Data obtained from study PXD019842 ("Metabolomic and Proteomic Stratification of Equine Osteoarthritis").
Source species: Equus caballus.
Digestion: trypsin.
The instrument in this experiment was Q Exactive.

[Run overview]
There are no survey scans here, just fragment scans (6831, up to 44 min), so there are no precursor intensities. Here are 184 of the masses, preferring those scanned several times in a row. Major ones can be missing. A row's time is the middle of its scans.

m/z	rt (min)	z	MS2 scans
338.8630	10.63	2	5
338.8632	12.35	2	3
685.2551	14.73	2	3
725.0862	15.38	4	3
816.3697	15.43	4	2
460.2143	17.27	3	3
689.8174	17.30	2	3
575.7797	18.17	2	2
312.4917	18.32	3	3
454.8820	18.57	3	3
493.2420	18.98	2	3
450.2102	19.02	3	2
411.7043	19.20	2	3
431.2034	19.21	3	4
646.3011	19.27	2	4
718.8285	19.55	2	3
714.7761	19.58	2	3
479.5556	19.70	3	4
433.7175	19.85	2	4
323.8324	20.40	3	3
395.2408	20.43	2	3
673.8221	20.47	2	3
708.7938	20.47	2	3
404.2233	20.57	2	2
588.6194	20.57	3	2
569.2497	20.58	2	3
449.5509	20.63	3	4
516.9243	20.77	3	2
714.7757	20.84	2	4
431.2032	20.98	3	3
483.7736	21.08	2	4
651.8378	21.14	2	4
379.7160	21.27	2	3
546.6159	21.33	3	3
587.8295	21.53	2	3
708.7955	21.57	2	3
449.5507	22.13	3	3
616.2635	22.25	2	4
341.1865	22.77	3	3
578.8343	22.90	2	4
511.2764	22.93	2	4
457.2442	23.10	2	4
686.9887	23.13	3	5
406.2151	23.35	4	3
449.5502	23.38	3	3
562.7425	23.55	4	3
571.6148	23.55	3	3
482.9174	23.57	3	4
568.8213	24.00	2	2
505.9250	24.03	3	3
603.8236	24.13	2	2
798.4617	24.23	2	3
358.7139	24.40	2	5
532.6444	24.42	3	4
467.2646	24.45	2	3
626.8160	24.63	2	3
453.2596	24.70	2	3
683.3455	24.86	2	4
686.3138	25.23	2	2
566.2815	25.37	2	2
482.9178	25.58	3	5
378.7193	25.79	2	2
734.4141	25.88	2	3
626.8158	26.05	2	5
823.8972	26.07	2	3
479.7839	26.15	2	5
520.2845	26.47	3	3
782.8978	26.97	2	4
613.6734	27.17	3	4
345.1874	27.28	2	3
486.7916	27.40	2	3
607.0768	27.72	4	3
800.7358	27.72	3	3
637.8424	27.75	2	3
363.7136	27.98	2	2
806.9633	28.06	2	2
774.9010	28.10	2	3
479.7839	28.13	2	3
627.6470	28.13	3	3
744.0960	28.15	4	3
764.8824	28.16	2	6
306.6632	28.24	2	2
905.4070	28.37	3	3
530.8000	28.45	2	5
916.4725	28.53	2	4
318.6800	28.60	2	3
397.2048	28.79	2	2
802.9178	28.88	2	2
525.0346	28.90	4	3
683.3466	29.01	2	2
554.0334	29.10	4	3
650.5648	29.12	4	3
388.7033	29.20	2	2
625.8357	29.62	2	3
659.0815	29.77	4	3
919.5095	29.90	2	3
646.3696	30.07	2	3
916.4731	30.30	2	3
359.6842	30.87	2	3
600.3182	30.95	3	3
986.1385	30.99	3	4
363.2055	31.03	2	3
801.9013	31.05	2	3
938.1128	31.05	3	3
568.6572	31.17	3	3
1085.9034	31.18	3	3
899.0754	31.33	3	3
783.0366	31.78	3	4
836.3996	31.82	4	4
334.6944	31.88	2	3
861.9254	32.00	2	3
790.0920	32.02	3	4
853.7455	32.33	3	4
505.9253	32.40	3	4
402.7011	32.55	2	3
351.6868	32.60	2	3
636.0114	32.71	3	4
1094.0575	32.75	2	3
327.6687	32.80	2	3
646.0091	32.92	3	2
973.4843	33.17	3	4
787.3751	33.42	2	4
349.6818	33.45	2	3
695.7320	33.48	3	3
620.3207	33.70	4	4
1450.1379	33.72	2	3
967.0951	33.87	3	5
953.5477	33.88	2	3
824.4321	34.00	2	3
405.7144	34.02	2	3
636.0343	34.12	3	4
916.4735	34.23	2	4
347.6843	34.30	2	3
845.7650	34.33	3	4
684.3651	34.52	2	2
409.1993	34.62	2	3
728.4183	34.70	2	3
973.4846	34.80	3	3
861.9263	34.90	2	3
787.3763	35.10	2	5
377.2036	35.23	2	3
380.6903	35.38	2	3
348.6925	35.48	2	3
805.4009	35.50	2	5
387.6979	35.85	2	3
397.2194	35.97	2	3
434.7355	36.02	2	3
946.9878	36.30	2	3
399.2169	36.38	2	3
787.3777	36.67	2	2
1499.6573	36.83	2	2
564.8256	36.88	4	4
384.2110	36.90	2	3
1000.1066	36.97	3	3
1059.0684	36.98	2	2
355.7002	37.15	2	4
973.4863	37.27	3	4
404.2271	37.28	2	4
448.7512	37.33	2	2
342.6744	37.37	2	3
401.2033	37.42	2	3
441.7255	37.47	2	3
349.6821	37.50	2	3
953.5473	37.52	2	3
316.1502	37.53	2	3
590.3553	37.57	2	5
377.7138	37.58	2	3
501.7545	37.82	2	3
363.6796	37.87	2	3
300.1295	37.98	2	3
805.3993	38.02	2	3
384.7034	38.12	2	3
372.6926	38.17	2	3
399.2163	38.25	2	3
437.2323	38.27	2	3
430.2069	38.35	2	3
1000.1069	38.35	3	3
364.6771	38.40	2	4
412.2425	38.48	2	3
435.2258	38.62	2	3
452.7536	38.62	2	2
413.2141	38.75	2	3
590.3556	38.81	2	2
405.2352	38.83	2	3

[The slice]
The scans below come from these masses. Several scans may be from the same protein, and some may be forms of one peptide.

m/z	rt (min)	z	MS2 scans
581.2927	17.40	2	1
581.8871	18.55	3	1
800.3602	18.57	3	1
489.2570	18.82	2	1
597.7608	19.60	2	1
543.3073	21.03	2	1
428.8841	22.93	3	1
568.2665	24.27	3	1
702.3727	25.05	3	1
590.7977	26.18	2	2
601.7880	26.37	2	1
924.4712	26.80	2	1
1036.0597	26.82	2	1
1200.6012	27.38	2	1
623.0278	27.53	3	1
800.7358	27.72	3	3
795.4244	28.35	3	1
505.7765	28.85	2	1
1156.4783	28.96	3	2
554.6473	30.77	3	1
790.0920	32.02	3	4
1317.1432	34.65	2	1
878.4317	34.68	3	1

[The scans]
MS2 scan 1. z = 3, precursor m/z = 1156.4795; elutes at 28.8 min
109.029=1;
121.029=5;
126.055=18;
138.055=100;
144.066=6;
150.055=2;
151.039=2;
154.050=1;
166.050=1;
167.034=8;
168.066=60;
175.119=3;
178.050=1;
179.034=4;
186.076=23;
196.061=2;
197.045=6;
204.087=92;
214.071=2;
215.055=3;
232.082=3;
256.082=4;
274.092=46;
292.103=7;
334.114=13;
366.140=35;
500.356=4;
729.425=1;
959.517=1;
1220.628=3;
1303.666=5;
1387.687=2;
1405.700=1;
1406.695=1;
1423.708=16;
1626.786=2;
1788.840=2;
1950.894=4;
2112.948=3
Suggested sequence: N[Glycan:HexNAc5Hex4NeuAc2]FTENDLLVR at M+1, probability 0.90
From: Prothrombin (F2, F7BFJ1)
Matched peaks:
175.119,y1
500.356,y4
729.425,y6
959.517,y8
138.055,HexNAc fragment oxonium
144.066,HexNAc fragment oxonium
168.066,HexNAc-2H2O oxonium
186.076,HexNAc-H2O oxonium
204.087,HexNAc oxonium
274.092,NeuAc-H2O oxonium
292.103,NeuAc oxonium
366.140,HexHexNAc oxonium
1220.628,Y0
1423.708,Y1
1626.786,Y2
1788.840,Y3
1950.894,Y4
2112.948,Y5

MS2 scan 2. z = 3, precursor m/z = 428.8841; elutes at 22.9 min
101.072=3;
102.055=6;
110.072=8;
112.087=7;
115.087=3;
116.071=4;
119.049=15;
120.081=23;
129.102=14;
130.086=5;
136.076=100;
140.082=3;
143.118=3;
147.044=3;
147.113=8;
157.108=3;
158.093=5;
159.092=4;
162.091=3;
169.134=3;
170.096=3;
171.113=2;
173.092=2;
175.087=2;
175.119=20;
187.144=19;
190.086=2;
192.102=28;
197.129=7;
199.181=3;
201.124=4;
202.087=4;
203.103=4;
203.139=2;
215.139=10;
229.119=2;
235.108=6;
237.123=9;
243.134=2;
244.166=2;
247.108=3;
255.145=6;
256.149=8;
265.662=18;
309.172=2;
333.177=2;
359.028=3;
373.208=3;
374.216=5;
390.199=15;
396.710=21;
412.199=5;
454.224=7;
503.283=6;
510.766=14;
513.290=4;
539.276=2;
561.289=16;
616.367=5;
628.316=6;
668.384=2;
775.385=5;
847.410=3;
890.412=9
Suggested sequence: YTLDFDRAQR, probability 0.99
From: Aggrecan core protein (ACAN, F7C3C6)
Matched peaks:
175.119,y1
374.216,y3
265.662,y4++
396.710,y6++
454.224,y7++
510.766,y8++
561.289,y9++
157.108,y1-H2O
158.093,y1-NH3
513.290,y4-NH3
628.316,y5-NH3
775.385,y6-NH3
890.412,y7-NH3
247.108,b2-H2O
237.123,a2
187.144,int TL-CO
197.129,int TL-H2O
201.124,int LD-CO
215.139,int TL
229.119,int LD
101.072,imm. Q
112.087,imm. R-NH3
120.081,imm. F
136.076,imm. Y
Probable co-eluting peptide: ELLIGGEK (2+), giving y1 147.113, b2 243.134, y3 333.177, y4 390.199, y5 503.283, y6 616.367

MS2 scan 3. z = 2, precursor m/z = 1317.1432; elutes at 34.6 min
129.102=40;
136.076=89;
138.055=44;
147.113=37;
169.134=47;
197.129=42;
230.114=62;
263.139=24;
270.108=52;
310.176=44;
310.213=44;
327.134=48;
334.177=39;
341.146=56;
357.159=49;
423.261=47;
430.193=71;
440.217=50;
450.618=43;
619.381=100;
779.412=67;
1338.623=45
Suggested sequence: AESAAVYYLVLDVEESDC[Carbamidomethyl]PVLYK, probability 0.90
From: Histidine-rich glycoprotein (hrg, A0A915VF08)
Matched peaks:
147.113,y1
310.176,y2
423.261,y3
619.381,y5
779.412,y6
1338.623,y11
430.193,b5
129.102,y1-H2O
270.108,b3-H2O
341.146,b4-H2O
169.134,int PV-CO
197.129,int PV
230.114,int SAA
263.139,int VY
310.213,int PVL
327.134,int YY
334.177,int AVY
357.159,int C[Carbamidomethyl]PV
440.217,int YYL
136.076,imm. Y

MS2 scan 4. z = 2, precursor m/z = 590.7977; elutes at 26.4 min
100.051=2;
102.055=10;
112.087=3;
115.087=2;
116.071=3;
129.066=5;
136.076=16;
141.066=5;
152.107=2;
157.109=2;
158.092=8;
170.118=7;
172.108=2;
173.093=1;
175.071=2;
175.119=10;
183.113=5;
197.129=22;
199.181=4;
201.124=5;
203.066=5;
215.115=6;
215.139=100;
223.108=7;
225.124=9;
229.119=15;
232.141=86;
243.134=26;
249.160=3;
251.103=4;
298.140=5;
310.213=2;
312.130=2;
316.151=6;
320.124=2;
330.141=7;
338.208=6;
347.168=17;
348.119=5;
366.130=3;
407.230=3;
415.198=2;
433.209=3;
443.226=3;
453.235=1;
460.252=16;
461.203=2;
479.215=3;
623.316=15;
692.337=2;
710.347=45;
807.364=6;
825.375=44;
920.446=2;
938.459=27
Suggested sequence: ELLDSYIDGR, probability 0.99
From: Prothrombin (F2, F7BFJ1)
Matched peaks:
175.119,y1
232.141,y2
347.168,y3
460.252,y4
623.316,y5
710.347,y6
825.375,y7
938.459,y8
243.134,b2
157.109,y1-H2O
158.092,y1-NH3
215.115,y2-NH3
330.141,y3-NH3
443.226,y4-NH3
692.337,y6-H2O
807.364,y7-H2O
920.446,y8-H2O
225.124,b2-H2O
338.208,b3-H2O
453.235,b4-H2O
102.055,a1
215.139,a2
175.071,int DS-CO
201.124,int LD-CO
203.066,int DS
223.108,int SY-CO
229.119,int LD
251.103,int SY
298.140,int LDS-H2O
316.151,int LDS
348.119,int DSY-H2O
366.130,int DSY
479.215,int LDSY
112.087,imm. R-NH3
136.076,imm. Y

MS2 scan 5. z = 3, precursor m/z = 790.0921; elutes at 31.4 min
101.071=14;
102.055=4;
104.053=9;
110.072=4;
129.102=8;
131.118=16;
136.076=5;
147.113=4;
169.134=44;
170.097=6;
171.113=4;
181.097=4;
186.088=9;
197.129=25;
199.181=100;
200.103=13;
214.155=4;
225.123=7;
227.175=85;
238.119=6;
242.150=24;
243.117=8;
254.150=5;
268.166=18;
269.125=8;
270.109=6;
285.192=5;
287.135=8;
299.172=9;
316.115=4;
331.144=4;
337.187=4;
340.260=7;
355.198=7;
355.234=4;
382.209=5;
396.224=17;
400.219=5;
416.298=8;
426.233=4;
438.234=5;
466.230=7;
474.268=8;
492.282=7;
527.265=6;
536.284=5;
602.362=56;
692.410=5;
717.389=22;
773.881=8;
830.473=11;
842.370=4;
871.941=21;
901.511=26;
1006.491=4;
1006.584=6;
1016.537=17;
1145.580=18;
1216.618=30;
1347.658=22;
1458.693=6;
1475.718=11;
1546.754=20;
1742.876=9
Suggested sequence: ILLQGTPVAQMAEDAIDGERLK, probability 0.99
From: Complement C3 (C3, A0A9L0RG95)
Matched peaks:
147.113,y1
416.298,y3
602.362,y5
717.389,y6
830.473,y7
901.511,y8
1016.537,y9
1145.580,y10
1216.618,y11
1347.658,y12
1475.718,y13
1546.754,y14
773.881,y14++
1742.876,y16
871.941,y16++
227.175,b2
340.260,b3
129.102,y1-H2O
1458.693,y13-NH3
1006.491,y19-NH3++
199.181,a2
169.134,int PV-CO
171.113,int VA
186.088,int QG
197.129,int PV
200.103,int AQ
214.155,int LQ-CO
242.150,int LQ
268.166,int PVA
269.125,int QGT-H2O
287.135,int QGT
299.172,int LQG
316.115,int AED
331.144,int AQM
355.198,int GTPV
355.234,int LLQ
396.224,int PVAQ
400.219,int LQGT
527.265,int PVAQM
101.071,imm. Q
102.055,imm. E
104.053,imm. M

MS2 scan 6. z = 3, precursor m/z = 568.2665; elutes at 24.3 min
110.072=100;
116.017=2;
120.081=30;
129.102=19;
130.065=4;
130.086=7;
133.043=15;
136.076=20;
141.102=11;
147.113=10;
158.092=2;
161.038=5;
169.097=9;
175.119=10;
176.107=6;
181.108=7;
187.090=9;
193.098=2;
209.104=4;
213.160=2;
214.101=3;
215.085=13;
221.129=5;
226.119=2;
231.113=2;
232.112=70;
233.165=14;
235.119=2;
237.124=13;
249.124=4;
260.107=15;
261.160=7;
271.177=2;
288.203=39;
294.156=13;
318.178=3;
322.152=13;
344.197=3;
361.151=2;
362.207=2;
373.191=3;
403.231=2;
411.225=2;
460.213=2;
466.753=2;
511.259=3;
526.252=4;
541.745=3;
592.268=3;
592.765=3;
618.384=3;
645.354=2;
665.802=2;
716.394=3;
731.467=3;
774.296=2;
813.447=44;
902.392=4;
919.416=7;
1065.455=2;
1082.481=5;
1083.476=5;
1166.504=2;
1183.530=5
Suggested sequence: C[Carbamidomethyl]VLFTYGGC[Carbamidomethyl]RGNGNK, probability 0.99
From: Protein AMBP (AMBP, A0A5F5PEG5)
Matched peaks:
147.113,y1
318.178,y3
919.416,y9
460.213,y9++
1082.481,y10
541.745,y10++
1183.530,y11
592.268,y11++
665.802,y12++
260.107,b2
373.191,b3
129.102,y1-H2O
130.086,y1-NH3
902.392,y9-NH3
1065.455,y10-NH3
1166.504,y11-NH3
133.043,a1
232.112,a2
344.197,int LFT-H2O
362.207,int LFT
120.081,imm. F
136.076,imm. Y
592.765,y11++ isotope
1083.476,y10 isotope

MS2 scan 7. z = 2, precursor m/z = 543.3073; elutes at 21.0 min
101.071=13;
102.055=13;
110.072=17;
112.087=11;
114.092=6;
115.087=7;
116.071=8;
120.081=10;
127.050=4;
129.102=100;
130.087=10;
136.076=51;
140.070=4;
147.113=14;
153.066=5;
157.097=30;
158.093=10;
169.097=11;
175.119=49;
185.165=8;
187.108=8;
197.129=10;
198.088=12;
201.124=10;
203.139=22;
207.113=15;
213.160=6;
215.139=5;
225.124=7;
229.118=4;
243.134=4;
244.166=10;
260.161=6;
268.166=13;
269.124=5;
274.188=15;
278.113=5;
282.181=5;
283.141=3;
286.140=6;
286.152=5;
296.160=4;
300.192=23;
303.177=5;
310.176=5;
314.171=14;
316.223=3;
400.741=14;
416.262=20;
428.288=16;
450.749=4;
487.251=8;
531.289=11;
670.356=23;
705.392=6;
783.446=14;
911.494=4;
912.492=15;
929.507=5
Suggested sequence: GVELRDIQR, probability 0.99
From: Complement component C9 (C9, P48770)
Matched peaks:
175.119,y1
303.177,y2
416.262,y3
531.289,y4
400.741,y6++
157.097,b2
286.140,b3
670.356,b6
911.494,b8
158.093,y1-NH3
286.152,y2-NH3
912.492,y7-NH3
129.102,a2
201.124,int VE-CO
215.139,int EL-CO
225.124,int EL-H2O
229.118,int VE
243.134,int EL
101.071,imm. Q
102.055,imm. E
112.087,imm. R-NH3

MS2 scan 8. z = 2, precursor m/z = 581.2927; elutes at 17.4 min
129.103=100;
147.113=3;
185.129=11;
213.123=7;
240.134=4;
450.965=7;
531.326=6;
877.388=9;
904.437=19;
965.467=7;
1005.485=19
Suggested sequence: KEEDEQQKK, probability 0.90
From: RNA binding motif protein 23 (RBM23, A0A5F5PVI0)
Matched peaks:
147.113,y1
531.326,y4
904.437,y7
129.103,y1-H2O
240.134,b2-H2O

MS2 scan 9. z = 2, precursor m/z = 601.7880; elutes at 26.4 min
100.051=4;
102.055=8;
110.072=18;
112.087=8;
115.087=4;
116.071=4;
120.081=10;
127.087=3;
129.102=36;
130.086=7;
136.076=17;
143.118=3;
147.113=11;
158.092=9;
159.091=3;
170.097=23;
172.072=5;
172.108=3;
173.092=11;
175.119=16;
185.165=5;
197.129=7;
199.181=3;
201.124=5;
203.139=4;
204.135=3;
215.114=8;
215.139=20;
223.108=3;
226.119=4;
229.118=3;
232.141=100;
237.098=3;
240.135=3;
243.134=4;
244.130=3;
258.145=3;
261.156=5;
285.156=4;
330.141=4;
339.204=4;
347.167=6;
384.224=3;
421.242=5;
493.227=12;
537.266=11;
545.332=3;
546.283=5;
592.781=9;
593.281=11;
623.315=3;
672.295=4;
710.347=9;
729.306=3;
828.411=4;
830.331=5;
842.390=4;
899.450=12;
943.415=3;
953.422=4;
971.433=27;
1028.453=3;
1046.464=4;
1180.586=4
Relative to scan 4, this peptide measures about 21.98 Da heavier. Shared peaks include that scan's b2, y1, y2, y3, y5 and y6.
Suggested sequence: ELLDSYIDGR and a sodium ion in place of a proton (+21.982 Da), position not fixed by the fragments, probability 0.90
From: Prothrombin (F2, F7BFJ1)
Matched peaks:
175.119,y1
232.141,y2
347.167,y3
623.315,y5
710.347,y6
537.266,y9++
243.134,b2
493.227,b4
971.433,b8
1028.453,b9
158.092,y1-NH3
215.114,y2-NH3
330.141,y3-NH3
830.331,y7-NH3
943.415,y8-NH3
953.422,b8-H2O
102.055,a1
215.139,a2
592.781,prec-H2O++
201.124,int ID-CO
229.118,int ID
112.087,imm. R-NH3
136.076,imm. Y
593.281,prec-H2O++ isotope

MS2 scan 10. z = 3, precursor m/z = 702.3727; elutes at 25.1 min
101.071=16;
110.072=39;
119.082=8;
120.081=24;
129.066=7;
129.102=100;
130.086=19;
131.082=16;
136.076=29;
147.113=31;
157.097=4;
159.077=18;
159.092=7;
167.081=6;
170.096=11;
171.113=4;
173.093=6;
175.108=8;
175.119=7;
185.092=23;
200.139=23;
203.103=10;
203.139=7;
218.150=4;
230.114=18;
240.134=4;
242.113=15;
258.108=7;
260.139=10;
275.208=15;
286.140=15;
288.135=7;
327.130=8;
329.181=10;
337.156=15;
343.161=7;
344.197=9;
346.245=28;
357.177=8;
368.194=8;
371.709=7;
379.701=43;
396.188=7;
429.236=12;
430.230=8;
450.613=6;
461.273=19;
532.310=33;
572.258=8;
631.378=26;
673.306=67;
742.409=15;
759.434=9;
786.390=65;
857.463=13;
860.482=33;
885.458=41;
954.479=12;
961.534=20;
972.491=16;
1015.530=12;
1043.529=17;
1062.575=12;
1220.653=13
Suggested sequence: TWRNDLVSATTTQVADAKK, probability 0.99
From: Inter-alpha-trypsin inhibitor heavy chain 2 (ITIH2, F7DAF6)
Matched peaks:
147.113,y1
275.208,y2
346.245,y3
461.273,y4
532.310,y5
631.378,y6
759.434,y7
860.482,y8
961.534,y9
1062.575,y10
1220.653,y12
288.135,b2
673.306,b5
337.156,b5++
786.390,b6
885.458,b7
972.491,b8
1043.529,b9
129.102,y1-H2O
130.086,y1-NH3
742.409,y7-NH3
371.709,y7-NH3++
954.479,b8-H2O
260.139,a2
857.463,a7
1015.530,a9
131.082,int SA-CO
159.077,int SA
171.113,int VA
173.093,int AT
175.108,int TT-CO
185.092,int TT-H2O
200.139,int AK
203.103,int TT
230.114,int TQ
258.108,int ADA
286.140,int VAD
329.181,int TQV
343.161,int NDL
357.177,int VADA
430.230,int TTQV
572.258,int WRND
101.071,imm. Q
159.092,imm. W

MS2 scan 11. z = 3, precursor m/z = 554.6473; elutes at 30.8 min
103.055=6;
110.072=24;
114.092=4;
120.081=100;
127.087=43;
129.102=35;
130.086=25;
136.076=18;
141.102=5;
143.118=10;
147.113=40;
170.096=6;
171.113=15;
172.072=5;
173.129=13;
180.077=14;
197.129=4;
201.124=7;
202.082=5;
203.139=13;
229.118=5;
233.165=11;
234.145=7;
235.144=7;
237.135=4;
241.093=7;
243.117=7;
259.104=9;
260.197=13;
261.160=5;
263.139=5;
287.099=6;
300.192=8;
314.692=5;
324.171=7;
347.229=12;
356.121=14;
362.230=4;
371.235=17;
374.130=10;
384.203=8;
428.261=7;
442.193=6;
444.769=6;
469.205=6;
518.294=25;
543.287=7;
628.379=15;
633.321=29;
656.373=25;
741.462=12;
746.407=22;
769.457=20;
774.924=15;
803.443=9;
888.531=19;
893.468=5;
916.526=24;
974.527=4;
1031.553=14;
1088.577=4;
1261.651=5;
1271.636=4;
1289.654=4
Suggested sequence: LGSLRELFLDGNSIK, probability 0.99
From: Carboxypeptidase N subunit 2 (CPN2, A0A9L0SFU2)
Matched peaks:
147.113,y1
260.197,y2
347.229,y3
518.294,y5
633.321,y6
746.407,y7
893.468,y8
774.924,y14++
171.113,b2
656.373,b6
769.457,b7
916.526,b8
129.102,y1-H2O
130.086,y1-NH3
143.118,a2
628.379,a6
741.462,a7
888.531,a8
172.072,int GN
173.129,int SL-CO
201.124,int SL
202.082,int NS
229.118,int LD
233.165,int LF-CO
241.093,int GNS-H2O
259.104,int GNS
261.160,int LF
287.099,int DGN
374.130,int DGNS
120.081,imm. F

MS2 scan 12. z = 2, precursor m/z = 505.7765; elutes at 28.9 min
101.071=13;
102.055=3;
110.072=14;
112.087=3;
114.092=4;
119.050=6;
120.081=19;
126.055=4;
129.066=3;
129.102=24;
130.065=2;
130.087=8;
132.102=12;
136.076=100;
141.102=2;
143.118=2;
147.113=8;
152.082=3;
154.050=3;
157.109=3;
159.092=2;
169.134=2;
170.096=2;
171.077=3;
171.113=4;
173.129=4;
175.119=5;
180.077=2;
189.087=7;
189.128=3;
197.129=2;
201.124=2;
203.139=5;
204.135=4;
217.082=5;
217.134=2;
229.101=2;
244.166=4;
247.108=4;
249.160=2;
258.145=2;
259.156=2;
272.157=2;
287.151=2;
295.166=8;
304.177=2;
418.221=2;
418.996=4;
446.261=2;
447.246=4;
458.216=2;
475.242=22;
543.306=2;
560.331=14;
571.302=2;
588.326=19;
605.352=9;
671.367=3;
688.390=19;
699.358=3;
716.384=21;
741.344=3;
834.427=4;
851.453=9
Suggested sequence: RFNGLQYL, probability 0.99
From: Lumican (LUM, A0A9L0T021)
Matched peaks:
132.102,y1
295.166,y2
304.177,b2
418.221,b3
475.242,b4
588.326,b5
716.384,b6
114.092,y1-H2O
287.151,b2-NH3
458.216,b4-NH3
571.302,b5-NH3
699.358,b6-NH3
447.246,a4
560.331,a5
688.390,a6
143.118,int GL-CO
171.113,int GL
101.071,imm. Q
112.087,imm. R-NH3
120.081,imm. F
136.076,imm. Y

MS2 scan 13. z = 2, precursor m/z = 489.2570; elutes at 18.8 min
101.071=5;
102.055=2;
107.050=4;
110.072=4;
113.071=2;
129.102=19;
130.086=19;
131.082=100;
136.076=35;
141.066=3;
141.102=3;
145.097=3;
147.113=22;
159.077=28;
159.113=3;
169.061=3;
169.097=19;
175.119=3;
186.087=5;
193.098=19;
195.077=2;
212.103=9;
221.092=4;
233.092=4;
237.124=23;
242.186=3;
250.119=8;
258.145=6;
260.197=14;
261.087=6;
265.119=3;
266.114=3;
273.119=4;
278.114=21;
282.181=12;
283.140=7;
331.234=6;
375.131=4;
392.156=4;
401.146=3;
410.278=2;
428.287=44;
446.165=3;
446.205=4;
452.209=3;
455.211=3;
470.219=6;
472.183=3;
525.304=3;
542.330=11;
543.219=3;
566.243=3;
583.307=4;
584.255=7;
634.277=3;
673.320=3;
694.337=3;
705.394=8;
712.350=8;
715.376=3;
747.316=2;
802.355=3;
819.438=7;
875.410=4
Suggested sequence: SANYNPALK, probability 0.99
From: Ig mu chain C region (IGHM, A0A3Q2H908)
Matched peaks:
147.113,y1
260.197,y2
331.234,y3
428.287,y4
542.330,y5
705.394,y6
819.438,y7
159.077,b2
273.119,b3
129.102,y1-H2O
130.086,y1-NH3
242.186,y2-H2O
410.278,y4-H2O
525.304,y5-NH3
141.066,b2-H2O
131.082,a2
141.102,int PA-CO
169.097,int PA
186.087,int AN
212.103,int NP
250.119,int NY-CO
278.114,int NY
282.181,int PAL
283.140,int NPA
392.156,int NYN
446.205,int YNPA
136.076,imm. Y

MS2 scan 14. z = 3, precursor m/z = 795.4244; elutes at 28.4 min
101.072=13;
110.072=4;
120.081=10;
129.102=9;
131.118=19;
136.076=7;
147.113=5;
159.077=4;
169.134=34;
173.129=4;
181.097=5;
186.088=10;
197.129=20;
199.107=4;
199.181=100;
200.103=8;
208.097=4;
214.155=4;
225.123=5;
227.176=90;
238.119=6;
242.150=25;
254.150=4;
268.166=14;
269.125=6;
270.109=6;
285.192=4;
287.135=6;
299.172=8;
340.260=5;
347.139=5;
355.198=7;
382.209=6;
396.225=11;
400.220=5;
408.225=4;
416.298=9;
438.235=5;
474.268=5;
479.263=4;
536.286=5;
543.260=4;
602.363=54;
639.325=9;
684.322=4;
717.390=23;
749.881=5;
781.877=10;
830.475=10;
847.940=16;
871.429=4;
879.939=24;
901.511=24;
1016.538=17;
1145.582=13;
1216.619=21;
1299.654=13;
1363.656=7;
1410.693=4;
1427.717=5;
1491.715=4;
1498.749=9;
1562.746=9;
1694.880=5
Against scan 5, the neutral mass is about 16.00 Da heavier. Shared peaks include that scan's y3, y5, y6, y7, y8, y9, y10 and y11. Shifted by that mass, divided by the ion's charge: scan 5's y12 to 1363.656, y13 to 1491.715, y14 to 1562.746, y14++ to 781.877, y16++ to 879.939.
Suggested sequence: ILLQGTPVAQM[Oxidation]AEDAIDGERLK, probability 0.99
From: Complement C3 (C3, A0A9L0RG95)
Matched peaks:
147.113,y1
416.298,y3
602.363,y5
717.390,y6
830.475,y7
901.511,y8
1016.538,y9
1145.582,y10
1216.619,y11
1363.656,y12
1491.715,y13
1562.746,y14
781.877,y14++
879.939,y16++
227.176,b2
340.260,b3
129.102,y1-H2O
1299.654,y12-CH4SO
1427.717,y13-CH4SO
1498.749,y14-CH4SO
749.881,y14-CH4SO++
1694.880,y16-CH4SO
847.940,y16-CH4SO++
871.429,y16-NH3++
199.181,a2
159.077,int GT
169.134,int PV-CO
181.097,int TP-H2O
186.088,int QG
197.129,int PV
199.107,int TP
200.103,int AQ
214.155,int LQ-CO
242.150,int LQ
268.166,int PVA
269.125,int QGT-H2O
287.135,int QGT
299.172,int LQG
347.139,int AQM[Oxidation]
355.198,int GTPV
396.225,int PVAQ
400.220,int LQGT
543.260,int PVAQM[Oxidation]
101.072,imm. Q

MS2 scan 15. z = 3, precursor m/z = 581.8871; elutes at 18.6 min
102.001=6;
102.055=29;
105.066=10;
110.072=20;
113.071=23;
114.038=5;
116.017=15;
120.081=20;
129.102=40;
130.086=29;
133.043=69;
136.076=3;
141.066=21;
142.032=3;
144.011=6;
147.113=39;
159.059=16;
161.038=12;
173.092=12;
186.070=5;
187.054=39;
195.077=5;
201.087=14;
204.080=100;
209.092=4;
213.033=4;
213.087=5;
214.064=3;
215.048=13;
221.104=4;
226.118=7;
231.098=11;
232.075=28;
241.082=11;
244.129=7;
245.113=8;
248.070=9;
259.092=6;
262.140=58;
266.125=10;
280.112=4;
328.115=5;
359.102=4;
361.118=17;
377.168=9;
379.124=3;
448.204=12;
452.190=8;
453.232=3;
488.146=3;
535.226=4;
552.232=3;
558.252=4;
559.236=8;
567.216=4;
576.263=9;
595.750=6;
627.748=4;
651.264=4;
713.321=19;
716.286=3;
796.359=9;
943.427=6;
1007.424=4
Suggested sequence: C[Carbamidomethyl]AEESC[Carbamidomethyl]FM[Oxidation]HQADDK, probability 0.99
From: Complement C3 (C3, A0A9L0RG95)
Matched peaks:
147.113,y1
262.140,y2
377.168,y3
448.204,y4
576.263,y5
713.321,y6
1007.424,y8
627.748,y10++
232.075,b2
361.118,b3
129.102,y1-H2O
130.086,y1-NH3
244.129,y2-H2O
245.113,y2-NH3
558.252,y5-H2O
559.236,y5-NH3
796.359,y7-CH4SO
943.427,y8-CH4SO
595.750,y10-CH4SO++
214.064,b2-H2O
133.043,a1
204.080,a2
173.092,int AE-CO
201.087,int AE
231.098,int EE-CO
241.082,int EE-H2O
248.070,int SC[Carbamidomethyl]
259.092,int EE
266.125,int HQ
452.190,int HQAD
102.055,imm. E
110.072,imm. H
120.081,imm. F

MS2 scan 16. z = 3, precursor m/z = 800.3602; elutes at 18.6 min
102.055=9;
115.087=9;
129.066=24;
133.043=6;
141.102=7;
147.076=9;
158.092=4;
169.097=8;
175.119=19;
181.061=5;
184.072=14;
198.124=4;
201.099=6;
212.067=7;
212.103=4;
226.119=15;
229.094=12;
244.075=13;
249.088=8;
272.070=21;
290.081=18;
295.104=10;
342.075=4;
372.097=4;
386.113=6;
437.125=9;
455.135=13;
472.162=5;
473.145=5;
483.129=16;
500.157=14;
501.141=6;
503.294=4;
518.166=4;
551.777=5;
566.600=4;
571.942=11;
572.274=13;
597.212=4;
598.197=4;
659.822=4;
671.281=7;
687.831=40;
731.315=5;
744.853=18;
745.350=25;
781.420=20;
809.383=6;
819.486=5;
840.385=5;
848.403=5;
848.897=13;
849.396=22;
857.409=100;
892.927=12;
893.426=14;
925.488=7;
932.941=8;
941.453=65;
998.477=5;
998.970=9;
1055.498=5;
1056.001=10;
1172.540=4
Suggested sequence: EC[Carbamidomethyl]NNPAPQNGGASC[Carbamidomethyl]PGREVQTR, probability 0.90
From: Complement C8 alpha chain (C8A, A0A5F5PQS3)
Matched peaks:
175.119,y1
503.294,y4
551.777,y9++
687.831,y13++
744.853,y14++
857.409,y16++
892.927,y17++
941.453,y18++
998.477,y19++
1055.498,y20++
290.081,b2
518.166,b4
158.092,y1-NH3
925.488,y8-NH3
1172.540,y10-NH3
848.403,y16-H2O++
848.897,y16-NH3++
932.941,y18-NH3++
272.070,b2-H2O
386.113,b3-H2O
500.157,b4-H2O
501.141,b4-NH3
597.212,b5-H2O
598.197,b5-NH3
102.055,a1
129.066,int GA
141.102,int PA-CO
169.097,int PA
198.124,int PQ-CO
201.099,int NN-CO
212.103,int NP
226.119,int PQ
229.094,int NN
133.043,imm. C(cam)
745.350,y14++ isotope
849.396,y16-NH3++ isotope
893.426,y17++ isotope
1056.001,y20++ isotope

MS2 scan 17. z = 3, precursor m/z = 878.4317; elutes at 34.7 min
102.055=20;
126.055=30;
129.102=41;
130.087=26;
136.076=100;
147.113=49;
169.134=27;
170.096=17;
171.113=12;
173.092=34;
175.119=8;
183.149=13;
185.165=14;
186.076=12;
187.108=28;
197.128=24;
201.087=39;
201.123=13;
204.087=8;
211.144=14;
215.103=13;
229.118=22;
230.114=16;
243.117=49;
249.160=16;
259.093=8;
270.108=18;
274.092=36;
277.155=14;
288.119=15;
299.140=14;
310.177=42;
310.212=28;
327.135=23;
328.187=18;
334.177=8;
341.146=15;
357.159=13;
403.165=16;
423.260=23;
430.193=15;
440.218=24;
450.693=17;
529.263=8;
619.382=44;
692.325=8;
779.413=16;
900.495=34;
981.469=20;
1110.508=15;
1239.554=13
The same neutral mass as scan 3, at another charge and at about the same time. The peaks in common include scan 3's b5, y1, y2, y3, y5 and y6.
Suggested sequence: AESAAVYYLVLDVEESDC[Carbamidomethyl]PVLYK, probability 0.99
From: Histidine-rich glycoprotein (hrg, A0A915VF08)
Matched peaks:
147.113,y1
310.177,y2
423.260,y3
619.382,y5
779.413,y6
981.469,y8
1110.508,y9
1239.554,y10
201.087,b2
288.119,b3
430.193,b5
529.263,b6
692.325,b7
129.102,y1-H2O
130.087,y1-NH3
270.108,b3-H2O
341.146,b4-H2O
173.092,a2
169.134,int PV-CO
171.113,int AV
187.108,int DV-CO
197.128,int PV
201.123,int LD-CO
215.103,int DV
229.118,int LD
230.114,int SAA
249.160,int YL-CO
259.093,int EE
277.155,int YL
299.140,int YY-CO
310.212,int PVL
327.135,int YY
328.187,int VLD
334.177,int AVY
357.159,int C[Carbamidomethyl]PV
440.218,int YYL
102.055,imm. E
136.076,imm. Y

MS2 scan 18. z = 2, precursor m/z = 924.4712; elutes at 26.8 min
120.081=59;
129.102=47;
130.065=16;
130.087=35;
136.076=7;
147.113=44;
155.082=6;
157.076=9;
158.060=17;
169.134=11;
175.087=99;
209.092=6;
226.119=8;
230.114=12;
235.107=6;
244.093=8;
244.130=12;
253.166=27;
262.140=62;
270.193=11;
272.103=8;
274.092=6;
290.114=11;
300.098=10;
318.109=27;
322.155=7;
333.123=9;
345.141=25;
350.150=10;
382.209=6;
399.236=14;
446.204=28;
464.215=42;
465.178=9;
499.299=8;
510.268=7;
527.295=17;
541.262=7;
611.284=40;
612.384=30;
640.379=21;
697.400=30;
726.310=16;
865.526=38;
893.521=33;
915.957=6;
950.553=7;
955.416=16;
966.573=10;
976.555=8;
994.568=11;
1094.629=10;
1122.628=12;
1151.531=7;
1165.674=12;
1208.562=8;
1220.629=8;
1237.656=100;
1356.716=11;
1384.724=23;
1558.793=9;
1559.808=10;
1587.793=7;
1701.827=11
Suggested sequence: LREQLGPVTQDFW[Oxidation]DK, probability 0.90
From: Apolipoprotein A-I (APOA1, A0A9L0RR06)
Matched peaks:
147.113,y1
262.140,y2
464.215,y3
611.284,y4
726.310,y5
955.416,y7
1151.531,y9
1208.562,y10
270.193,b2
399.236,b3
527.295,b4
640.379,b5
697.400,b6
893.521,b8
994.568,b9
1122.628,b10
1237.656,b11
1384.724,b12
1701.827,b14
129.102,y1-H2O
130.087,y1-NH3
244.130,y2-H2O
446.204,y3-H2O
253.166,b2-NH3
382.209,b3-NH3
510.268,b4-NH3
976.555,b9-H2O
1220.629,b11-NH3
499.299,a4
612.384,a5
865.526,a8
966.573,a9
1094.629,a10
915.957,prec-NH3++
155.082,int GP
230.114,int TQ
244.093,int QD
290.114,int W[Oxidation]D-CO
318.109,int W[Oxidation]D
322.155,int FW[Oxidation]-CO
345.141,int TQD
350.150,int FW[Oxidation]
465.178,int DFW[Oxidation]
541.262,int PVTQD
120.081,imm. F

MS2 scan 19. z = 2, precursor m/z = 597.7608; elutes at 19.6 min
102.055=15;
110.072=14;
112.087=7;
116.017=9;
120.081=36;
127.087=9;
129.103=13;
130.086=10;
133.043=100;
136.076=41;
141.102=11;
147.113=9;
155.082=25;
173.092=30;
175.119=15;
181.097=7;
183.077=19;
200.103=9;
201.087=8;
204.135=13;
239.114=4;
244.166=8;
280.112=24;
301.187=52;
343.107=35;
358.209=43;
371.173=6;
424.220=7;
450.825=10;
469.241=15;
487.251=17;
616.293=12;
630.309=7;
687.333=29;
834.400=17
Suggested sequence: EAC[Carbamidomethyl]FAEE[Carbamidomethyl]GPK, probability 0.70
From: Albumin (ALB, P35747), if the peptide is right
Matched peaks:
147.113,y1
244.166,y2
301.187,y3
487.251,y4
616.293,y5
687.333,y6
834.400,y7
201.087,b2
129.103,y1-H2O
130.086,y1-NH3
469.241,y4-H2O
183.077,b2-H2O
343.107,b3-H2O
102.055,a1
173.092,a2
127.087,int GP-CO
155.082,int GP
120.081,imm. F
133.043,imm. C(cam)

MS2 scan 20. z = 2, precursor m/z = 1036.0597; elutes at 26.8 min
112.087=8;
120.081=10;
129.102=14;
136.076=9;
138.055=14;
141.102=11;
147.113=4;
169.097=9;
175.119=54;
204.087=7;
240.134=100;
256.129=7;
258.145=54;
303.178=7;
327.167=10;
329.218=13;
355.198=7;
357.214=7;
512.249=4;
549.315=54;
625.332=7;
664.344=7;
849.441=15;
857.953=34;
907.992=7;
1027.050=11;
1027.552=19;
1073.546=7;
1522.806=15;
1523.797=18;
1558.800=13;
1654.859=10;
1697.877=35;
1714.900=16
Suggested sequence: GSLVPASAANLQAARDFVQR, probability 0.90
From: Inter-alpha-trypsin inhibitor heavy chain H1 (ITIH1, A0A9L0S1S1)
Matched peaks:
175.119,y1
303.178,y2
549.315,y4
664.344,y5
1714.900,y16
857.953,y16++
258.145,b3
357.214,b4
1522.806,b16
1073.546,y9-NH3
1697.877,y16-NH3
849.441,y16-NH3++
240.134,b3-H2O
329.218,a4
1027.050,prec-H2O++
1027.552,prec-NH3++
141.102,int PA-CO
169.097,int PA
256.129,int PAS
327.167,int PASA
355.198,int VPAS
512.249,int PASAAN
112.087,imm. R-NH3
120.081,imm. F
1523.797,b16 isotope

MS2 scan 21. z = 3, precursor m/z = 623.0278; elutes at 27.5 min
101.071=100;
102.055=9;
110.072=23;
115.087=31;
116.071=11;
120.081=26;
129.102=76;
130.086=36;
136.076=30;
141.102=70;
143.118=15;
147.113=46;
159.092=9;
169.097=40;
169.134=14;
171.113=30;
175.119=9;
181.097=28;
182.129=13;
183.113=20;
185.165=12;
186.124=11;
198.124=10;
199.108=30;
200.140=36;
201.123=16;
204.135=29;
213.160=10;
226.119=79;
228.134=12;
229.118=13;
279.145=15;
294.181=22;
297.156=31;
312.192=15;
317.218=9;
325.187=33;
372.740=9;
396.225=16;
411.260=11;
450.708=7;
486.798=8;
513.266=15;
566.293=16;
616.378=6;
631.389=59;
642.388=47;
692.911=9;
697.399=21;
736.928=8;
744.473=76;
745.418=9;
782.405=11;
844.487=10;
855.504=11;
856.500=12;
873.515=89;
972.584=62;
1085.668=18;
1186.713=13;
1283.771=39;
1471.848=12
Suggested sequence: APQVSTPTLVEIGRTLGK, probability 0.99
From: Albumin (ALB, P35747)
Matched peaks:
147.113,y1
204.135,y2
317.218,y3
631.389,y6
744.473,y7
372.740,y7++
873.515,y8
972.584,y9
486.798,y9++
1085.668,y10
1186.713,y11
1283.771,y12
642.388,y12++
692.911,y13++
1471.848,y14
169.097,b2
297.156,b3
396.225,b4
782.405,b8
129.102,y1-H2O
130.086,y1-NH3
186.124,y2-H2O
201.123,y4-NH3++
855.504,y8-H2O
279.145,b3-H2O
566.293,b6-H2O
141.102,a2
143.118,int IG-CO
171.113,int IG
181.097,int TP-H2O
185.165,int LV-CO
198.124,int PQ-CO
199.108,int TP
200.140,int QV-CO
213.160,int LV
226.119,int PQ
228.134,int QV
229.118,int VE
294.181,int PTL-H2O
312.192,int PTL
325.187,int PQV
411.260,int PTLV
513.266,int PQVST
101.071,imm. Q
102.055,imm. E
856.500,y8-H2O isotope

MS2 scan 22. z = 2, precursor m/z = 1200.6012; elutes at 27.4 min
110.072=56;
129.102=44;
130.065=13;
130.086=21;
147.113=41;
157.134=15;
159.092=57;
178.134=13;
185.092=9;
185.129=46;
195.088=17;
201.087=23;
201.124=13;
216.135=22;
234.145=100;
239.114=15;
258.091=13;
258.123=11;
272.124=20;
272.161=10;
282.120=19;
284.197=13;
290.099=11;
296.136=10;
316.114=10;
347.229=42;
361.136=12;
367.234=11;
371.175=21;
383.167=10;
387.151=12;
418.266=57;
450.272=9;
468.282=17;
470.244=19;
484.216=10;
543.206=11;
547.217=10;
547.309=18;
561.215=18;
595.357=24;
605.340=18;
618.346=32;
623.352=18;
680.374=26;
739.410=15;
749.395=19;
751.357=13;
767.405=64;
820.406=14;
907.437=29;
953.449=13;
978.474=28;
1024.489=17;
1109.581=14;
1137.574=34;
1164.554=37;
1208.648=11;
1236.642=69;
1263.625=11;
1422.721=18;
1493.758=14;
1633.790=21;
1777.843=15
Suggested sequence: LAVTTHGSPC[Carbamidomethyl]LVWASSDAEALSK, probability 0.99
From: Prothrombin (F2, F7BFJ1)
Matched peaks:
147.113,y1
234.145,y2
347.229,y3
418.266,y4
547.309,y5
618.346,y6
820.406,y8
907.437,y9
978.474,y10
1164.554,y11
1263.625,y12
1633.790,y15
1777.843,y17
185.129,b2
284.197,b3
623.352,b6
680.374,b7
767.405,b8
1024.489,b10
1137.574,b11
1236.642,b12
1422.721,b13
1493.758,b14
129.102,y1-H2O
130.086,y1-NH3
216.135,y2-H2O
367.234,b4-H2O
468.282,b5-H2O
605.340,b6-H2O
749.395,b8-H2O
157.134,a2
595.357,a6
739.410,a8
1109.581,a11
1208.648,a12
185.092,int SP
195.088,int HG
201.087,int AE
201.124,int VT
239.114,int TH
258.091,int PC[Carbamidomethyl]
258.123,int WA
272.124,int AEA
272.161,int AVT
282.120,int HGS
290.099,int SSD
296.136,int THG
316.114,int DAE
361.136,int ASSD
371.175,int PC[Carbamidomethyl]L
383.167,int THGS
387.151,int DAEA
470.244,int PC[Carbamidomethyl]LV
110.072,imm. H
159.092,imm. W

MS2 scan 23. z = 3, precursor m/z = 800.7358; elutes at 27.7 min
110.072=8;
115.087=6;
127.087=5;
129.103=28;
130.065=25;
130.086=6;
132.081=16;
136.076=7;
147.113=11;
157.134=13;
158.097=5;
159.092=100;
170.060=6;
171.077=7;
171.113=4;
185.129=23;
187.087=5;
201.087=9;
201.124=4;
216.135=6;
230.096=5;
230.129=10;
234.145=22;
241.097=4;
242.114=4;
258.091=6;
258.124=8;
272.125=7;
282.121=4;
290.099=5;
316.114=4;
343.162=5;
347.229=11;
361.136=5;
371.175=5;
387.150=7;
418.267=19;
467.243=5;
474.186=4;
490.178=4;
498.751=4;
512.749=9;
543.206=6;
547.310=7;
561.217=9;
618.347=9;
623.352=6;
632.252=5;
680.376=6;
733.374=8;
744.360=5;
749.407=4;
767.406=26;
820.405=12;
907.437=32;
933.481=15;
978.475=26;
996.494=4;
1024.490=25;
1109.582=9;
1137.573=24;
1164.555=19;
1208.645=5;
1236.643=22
Same neutral mass as scan 22, at another charge and at about the same time. Recurring here: scan 22's y3, y4, y5, y6, y8, y9, y10 and y11.
Suggested sequence: LAVTTHGSPC[Carbamidomethyl]LVWASSDAEALSK, probability 0.99
From: Prothrombin (F2, F7BFJ1)
Matched peaks:
147.113,y1
234.145,y2
347.229,y3
418.267,y4
547.310,y5
618.347,y6
733.374,y7
820.405,y8
907.437,y9
978.475,y10
1164.555,y11
185.129,b2
623.352,b6
680.376,b7
767.406,b8
1024.490,b10
512.749,b10++
1137.573,b11
1236.643,b12
129.103,y1-H2O
130.086,y1-NH3
216.135,y2-H2O
201.124,y4-NH3++
157.134,a2
996.494,a10
1109.582,a11
1208.645,a12
171.113,int AV
201.087,int AE
230.096,int PC[Carbamidomethyl]-CO
230.129,int WA-CO
242.114,int GSP
258.091,int PC[Carbamidomethyl]
258.124,int WA
272.125,int AEA
282.121,int HGS
290.099,int SSD
316.114,int DAE
361.136,int ASSD
371.175,int PC[Carbamidomethyl]L
387.150,int DAEA
110.072,imm. H
159.092,imm. W

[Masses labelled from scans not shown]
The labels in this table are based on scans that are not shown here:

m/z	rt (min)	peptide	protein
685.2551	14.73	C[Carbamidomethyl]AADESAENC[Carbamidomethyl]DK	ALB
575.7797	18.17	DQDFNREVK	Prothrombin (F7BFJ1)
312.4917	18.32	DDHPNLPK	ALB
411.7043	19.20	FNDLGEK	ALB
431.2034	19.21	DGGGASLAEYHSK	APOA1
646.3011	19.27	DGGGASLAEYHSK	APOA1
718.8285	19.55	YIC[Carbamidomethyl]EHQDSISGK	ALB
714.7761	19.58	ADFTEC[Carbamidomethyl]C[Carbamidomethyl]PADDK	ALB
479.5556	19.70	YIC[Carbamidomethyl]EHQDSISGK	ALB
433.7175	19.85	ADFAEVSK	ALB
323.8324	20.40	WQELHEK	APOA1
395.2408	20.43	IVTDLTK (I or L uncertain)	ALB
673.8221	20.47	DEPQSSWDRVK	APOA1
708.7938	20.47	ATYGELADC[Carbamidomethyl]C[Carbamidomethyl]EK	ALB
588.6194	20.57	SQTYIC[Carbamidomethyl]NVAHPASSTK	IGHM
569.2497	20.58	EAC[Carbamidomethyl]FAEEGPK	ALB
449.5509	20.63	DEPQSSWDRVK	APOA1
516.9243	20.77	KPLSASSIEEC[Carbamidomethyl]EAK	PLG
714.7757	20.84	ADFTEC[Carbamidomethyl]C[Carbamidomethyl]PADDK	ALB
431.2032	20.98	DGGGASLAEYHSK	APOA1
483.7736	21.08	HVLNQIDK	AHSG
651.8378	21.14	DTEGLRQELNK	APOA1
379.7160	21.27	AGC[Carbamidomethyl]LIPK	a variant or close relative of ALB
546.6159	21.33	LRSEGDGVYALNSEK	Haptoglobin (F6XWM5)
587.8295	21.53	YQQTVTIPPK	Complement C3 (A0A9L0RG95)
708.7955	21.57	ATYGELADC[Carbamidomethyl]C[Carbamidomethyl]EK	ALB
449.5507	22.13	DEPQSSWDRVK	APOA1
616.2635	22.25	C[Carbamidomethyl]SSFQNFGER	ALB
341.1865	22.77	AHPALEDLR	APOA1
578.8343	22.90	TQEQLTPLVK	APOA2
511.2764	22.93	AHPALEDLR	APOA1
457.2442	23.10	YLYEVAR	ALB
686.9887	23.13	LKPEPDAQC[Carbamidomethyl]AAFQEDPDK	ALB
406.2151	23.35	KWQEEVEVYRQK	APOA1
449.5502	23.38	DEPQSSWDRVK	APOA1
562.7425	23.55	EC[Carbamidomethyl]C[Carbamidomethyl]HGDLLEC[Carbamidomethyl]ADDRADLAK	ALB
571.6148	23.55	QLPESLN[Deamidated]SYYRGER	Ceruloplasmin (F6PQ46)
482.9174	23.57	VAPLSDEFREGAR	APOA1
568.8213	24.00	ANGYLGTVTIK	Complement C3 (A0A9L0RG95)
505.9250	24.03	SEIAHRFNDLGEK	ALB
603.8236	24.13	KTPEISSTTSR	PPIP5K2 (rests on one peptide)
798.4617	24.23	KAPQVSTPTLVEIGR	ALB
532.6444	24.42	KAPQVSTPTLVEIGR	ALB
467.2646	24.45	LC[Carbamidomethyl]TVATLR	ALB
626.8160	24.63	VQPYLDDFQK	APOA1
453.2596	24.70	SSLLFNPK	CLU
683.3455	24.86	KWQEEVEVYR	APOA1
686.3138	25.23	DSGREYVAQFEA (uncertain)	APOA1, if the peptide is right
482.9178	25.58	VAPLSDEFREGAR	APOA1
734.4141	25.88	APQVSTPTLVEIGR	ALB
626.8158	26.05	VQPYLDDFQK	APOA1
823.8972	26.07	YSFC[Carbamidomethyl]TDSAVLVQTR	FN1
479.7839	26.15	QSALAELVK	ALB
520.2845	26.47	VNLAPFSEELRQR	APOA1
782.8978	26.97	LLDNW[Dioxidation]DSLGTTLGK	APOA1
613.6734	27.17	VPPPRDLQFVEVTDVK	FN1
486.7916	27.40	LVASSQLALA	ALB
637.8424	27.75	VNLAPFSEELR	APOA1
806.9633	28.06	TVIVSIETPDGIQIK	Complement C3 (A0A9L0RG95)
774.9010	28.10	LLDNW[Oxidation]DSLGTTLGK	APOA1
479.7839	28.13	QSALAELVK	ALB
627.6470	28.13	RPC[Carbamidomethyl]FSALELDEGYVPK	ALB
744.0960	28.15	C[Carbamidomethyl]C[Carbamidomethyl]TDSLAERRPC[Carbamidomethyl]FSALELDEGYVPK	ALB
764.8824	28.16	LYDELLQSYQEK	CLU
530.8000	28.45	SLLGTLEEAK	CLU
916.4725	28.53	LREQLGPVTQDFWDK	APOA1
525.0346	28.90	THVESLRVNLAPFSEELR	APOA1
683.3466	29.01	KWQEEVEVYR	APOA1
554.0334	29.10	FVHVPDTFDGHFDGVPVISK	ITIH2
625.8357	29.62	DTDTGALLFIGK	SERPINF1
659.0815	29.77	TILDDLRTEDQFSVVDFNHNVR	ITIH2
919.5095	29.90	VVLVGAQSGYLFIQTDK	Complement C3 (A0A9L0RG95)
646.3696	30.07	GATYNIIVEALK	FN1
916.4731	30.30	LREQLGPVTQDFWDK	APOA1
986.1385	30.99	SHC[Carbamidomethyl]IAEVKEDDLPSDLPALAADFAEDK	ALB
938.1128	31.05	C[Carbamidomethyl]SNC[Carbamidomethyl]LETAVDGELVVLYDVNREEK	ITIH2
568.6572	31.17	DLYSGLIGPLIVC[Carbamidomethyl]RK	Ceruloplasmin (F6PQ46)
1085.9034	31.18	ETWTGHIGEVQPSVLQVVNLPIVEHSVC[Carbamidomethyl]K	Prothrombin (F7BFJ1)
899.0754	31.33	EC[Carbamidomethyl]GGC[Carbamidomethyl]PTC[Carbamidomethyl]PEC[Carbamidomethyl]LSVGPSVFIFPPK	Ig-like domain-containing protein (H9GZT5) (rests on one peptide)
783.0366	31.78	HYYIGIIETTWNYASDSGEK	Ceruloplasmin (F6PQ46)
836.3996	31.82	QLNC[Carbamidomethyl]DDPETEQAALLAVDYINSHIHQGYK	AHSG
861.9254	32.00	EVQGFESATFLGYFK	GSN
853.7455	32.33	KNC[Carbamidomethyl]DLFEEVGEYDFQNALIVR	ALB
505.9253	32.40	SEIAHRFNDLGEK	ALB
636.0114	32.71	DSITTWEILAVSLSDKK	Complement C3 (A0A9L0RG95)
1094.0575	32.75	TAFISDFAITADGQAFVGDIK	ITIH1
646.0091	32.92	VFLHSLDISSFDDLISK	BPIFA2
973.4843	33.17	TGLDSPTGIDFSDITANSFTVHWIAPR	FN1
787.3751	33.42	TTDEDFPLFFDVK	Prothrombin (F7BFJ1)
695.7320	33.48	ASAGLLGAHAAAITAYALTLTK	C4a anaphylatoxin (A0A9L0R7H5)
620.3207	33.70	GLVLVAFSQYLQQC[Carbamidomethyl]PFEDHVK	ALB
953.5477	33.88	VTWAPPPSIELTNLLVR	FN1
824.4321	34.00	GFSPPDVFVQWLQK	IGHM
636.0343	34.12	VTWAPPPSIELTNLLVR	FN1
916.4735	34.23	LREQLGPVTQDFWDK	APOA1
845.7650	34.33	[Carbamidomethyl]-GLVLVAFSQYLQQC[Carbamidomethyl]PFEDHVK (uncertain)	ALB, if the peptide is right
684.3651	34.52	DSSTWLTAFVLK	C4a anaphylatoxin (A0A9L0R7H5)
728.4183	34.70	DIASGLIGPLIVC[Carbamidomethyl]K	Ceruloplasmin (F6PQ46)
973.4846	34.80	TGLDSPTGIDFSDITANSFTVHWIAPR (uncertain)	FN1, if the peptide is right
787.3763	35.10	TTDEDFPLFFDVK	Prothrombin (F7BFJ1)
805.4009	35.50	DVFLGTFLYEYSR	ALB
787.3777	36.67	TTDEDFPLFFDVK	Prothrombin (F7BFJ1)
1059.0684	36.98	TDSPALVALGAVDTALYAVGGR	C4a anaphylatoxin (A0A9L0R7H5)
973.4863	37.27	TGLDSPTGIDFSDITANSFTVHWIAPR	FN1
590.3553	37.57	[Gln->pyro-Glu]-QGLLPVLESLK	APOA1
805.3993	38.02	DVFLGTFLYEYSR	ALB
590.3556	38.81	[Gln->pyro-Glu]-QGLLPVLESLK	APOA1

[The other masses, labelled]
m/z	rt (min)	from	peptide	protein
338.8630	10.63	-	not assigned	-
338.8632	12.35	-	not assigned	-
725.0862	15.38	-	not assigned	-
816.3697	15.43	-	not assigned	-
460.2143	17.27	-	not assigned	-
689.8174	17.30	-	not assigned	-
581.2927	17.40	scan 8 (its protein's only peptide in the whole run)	KEEDEQQKK	RBM23 (rests on one peptide)
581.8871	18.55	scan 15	C[Carbamidomethyl]AEESC[Carbamidomethyl]FM[Oxidation]HQADDK	Complement C3 (A0A9L0RG95)
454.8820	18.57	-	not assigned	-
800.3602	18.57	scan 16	EC[Carbamidomethyl]NNPAPQNGGASC[Carbamidomethyl]PGREVQTR	C8A
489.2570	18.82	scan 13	SANYNPALK	IGHM
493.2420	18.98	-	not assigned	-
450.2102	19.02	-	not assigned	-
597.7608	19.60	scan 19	EAC[Carbamidomethyl]FAEE[Carbamidomethyl]GPK (uncertain)	ALB, if the peptide is right
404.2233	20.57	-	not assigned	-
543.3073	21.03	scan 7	GVELRDIQR	C9
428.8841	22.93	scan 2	YTLDFDRAQR	ACAN
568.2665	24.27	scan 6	C[Carbamidomethyl]VLFTYGGC[Carbamidomethyl]RGNGNK	AMBP
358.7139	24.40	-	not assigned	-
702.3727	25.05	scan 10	TWRNDLVSATTTQVADAKK	ITIH2
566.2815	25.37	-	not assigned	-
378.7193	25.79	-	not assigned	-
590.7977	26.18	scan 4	ELLDSYIDGR	Prothrombin (F7BFJ1)
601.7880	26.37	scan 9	ELLDSYIDGR and a sodium ion in place of a proton (+21.982 Da), position not fixed by the fragments	Prothrombin (F7BFJ1)
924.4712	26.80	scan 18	LREQLGPVTQDFW[Oxidation]DK	APOA1
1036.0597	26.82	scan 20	GSLVPASAANLQAARDFVQR	ITIH1
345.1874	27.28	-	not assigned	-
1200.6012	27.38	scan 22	LAVTTHGSPC[Carbamidomethyl]LVWASSDAEALSK	Prothrombin (F7BFJ1)
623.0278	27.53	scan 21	APQVSTPTLVEIGRTLGK	ALB
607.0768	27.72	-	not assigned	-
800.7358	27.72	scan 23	LAVTTHGSPC[Carbamidomethyl]LVWASSDAEALSK	Prothrombin (F7BFJ1)
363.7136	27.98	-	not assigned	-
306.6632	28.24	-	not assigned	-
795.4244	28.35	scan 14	ILLQGTPVAQM[Oxidation]AEDAIDGERLK	Complement C3 (A0A9L0RG95)
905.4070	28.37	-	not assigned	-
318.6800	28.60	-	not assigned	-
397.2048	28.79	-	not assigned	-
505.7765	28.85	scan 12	RFNGLQYL	LUM
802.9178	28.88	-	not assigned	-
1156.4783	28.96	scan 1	N[Glycan:HexNAc5Hex4NeuAc2]FTENDLLVR at M+1	Prothrombin (F7BFJ1)
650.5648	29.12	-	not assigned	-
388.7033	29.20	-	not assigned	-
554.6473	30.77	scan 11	LGSLRELFLDGNSIK	CPN2
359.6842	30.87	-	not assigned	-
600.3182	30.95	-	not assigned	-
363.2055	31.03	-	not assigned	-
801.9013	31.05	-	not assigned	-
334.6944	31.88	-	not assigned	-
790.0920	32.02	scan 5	ILLQGTPVAQMAEDAIDGERLK	Complement C3 (A0A9L0RG95)
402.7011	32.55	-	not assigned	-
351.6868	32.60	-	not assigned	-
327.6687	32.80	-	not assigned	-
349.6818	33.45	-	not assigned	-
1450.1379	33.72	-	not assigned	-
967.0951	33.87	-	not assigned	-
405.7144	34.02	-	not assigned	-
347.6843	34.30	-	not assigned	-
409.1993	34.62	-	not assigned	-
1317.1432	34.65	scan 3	AESAAVYYLVLDVEESDC[Carbamidomethyl]PVLYK	hrg
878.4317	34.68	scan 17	AESAAVYYLVLDVEESDC[Carbamidomethyl]PVLYK	hrg
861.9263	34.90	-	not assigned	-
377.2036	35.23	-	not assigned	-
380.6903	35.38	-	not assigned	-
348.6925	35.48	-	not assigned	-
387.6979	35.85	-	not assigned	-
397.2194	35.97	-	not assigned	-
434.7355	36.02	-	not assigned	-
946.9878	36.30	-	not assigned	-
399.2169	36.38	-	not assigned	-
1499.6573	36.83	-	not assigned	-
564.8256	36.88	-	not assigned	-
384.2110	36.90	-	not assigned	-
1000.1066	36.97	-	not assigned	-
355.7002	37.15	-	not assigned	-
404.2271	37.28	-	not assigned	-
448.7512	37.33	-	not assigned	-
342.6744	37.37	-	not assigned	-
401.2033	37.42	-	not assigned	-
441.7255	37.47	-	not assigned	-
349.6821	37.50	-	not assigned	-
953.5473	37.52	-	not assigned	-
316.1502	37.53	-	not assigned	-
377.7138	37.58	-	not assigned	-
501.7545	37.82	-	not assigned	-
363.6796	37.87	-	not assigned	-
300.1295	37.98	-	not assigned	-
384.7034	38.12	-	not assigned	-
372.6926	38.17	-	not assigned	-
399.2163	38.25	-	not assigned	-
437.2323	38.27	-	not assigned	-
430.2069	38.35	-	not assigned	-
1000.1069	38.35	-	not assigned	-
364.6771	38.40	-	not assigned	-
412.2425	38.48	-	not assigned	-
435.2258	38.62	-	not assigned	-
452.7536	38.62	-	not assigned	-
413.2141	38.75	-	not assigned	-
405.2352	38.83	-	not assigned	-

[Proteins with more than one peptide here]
- Scans 1, 4, 9, 22 and 23: 3 peptides of Prothrombin (F2, F7BFJ1). These scans cover residues 225-247, 354-363 and 416-425 of its 622 residues.
- Scans 5, 14 and 15: 2 peptides of Complement C3 (C3, A0A9L0RG95). These scans cover residues 1053-1074 and 1586-1599 of its 1736 residues.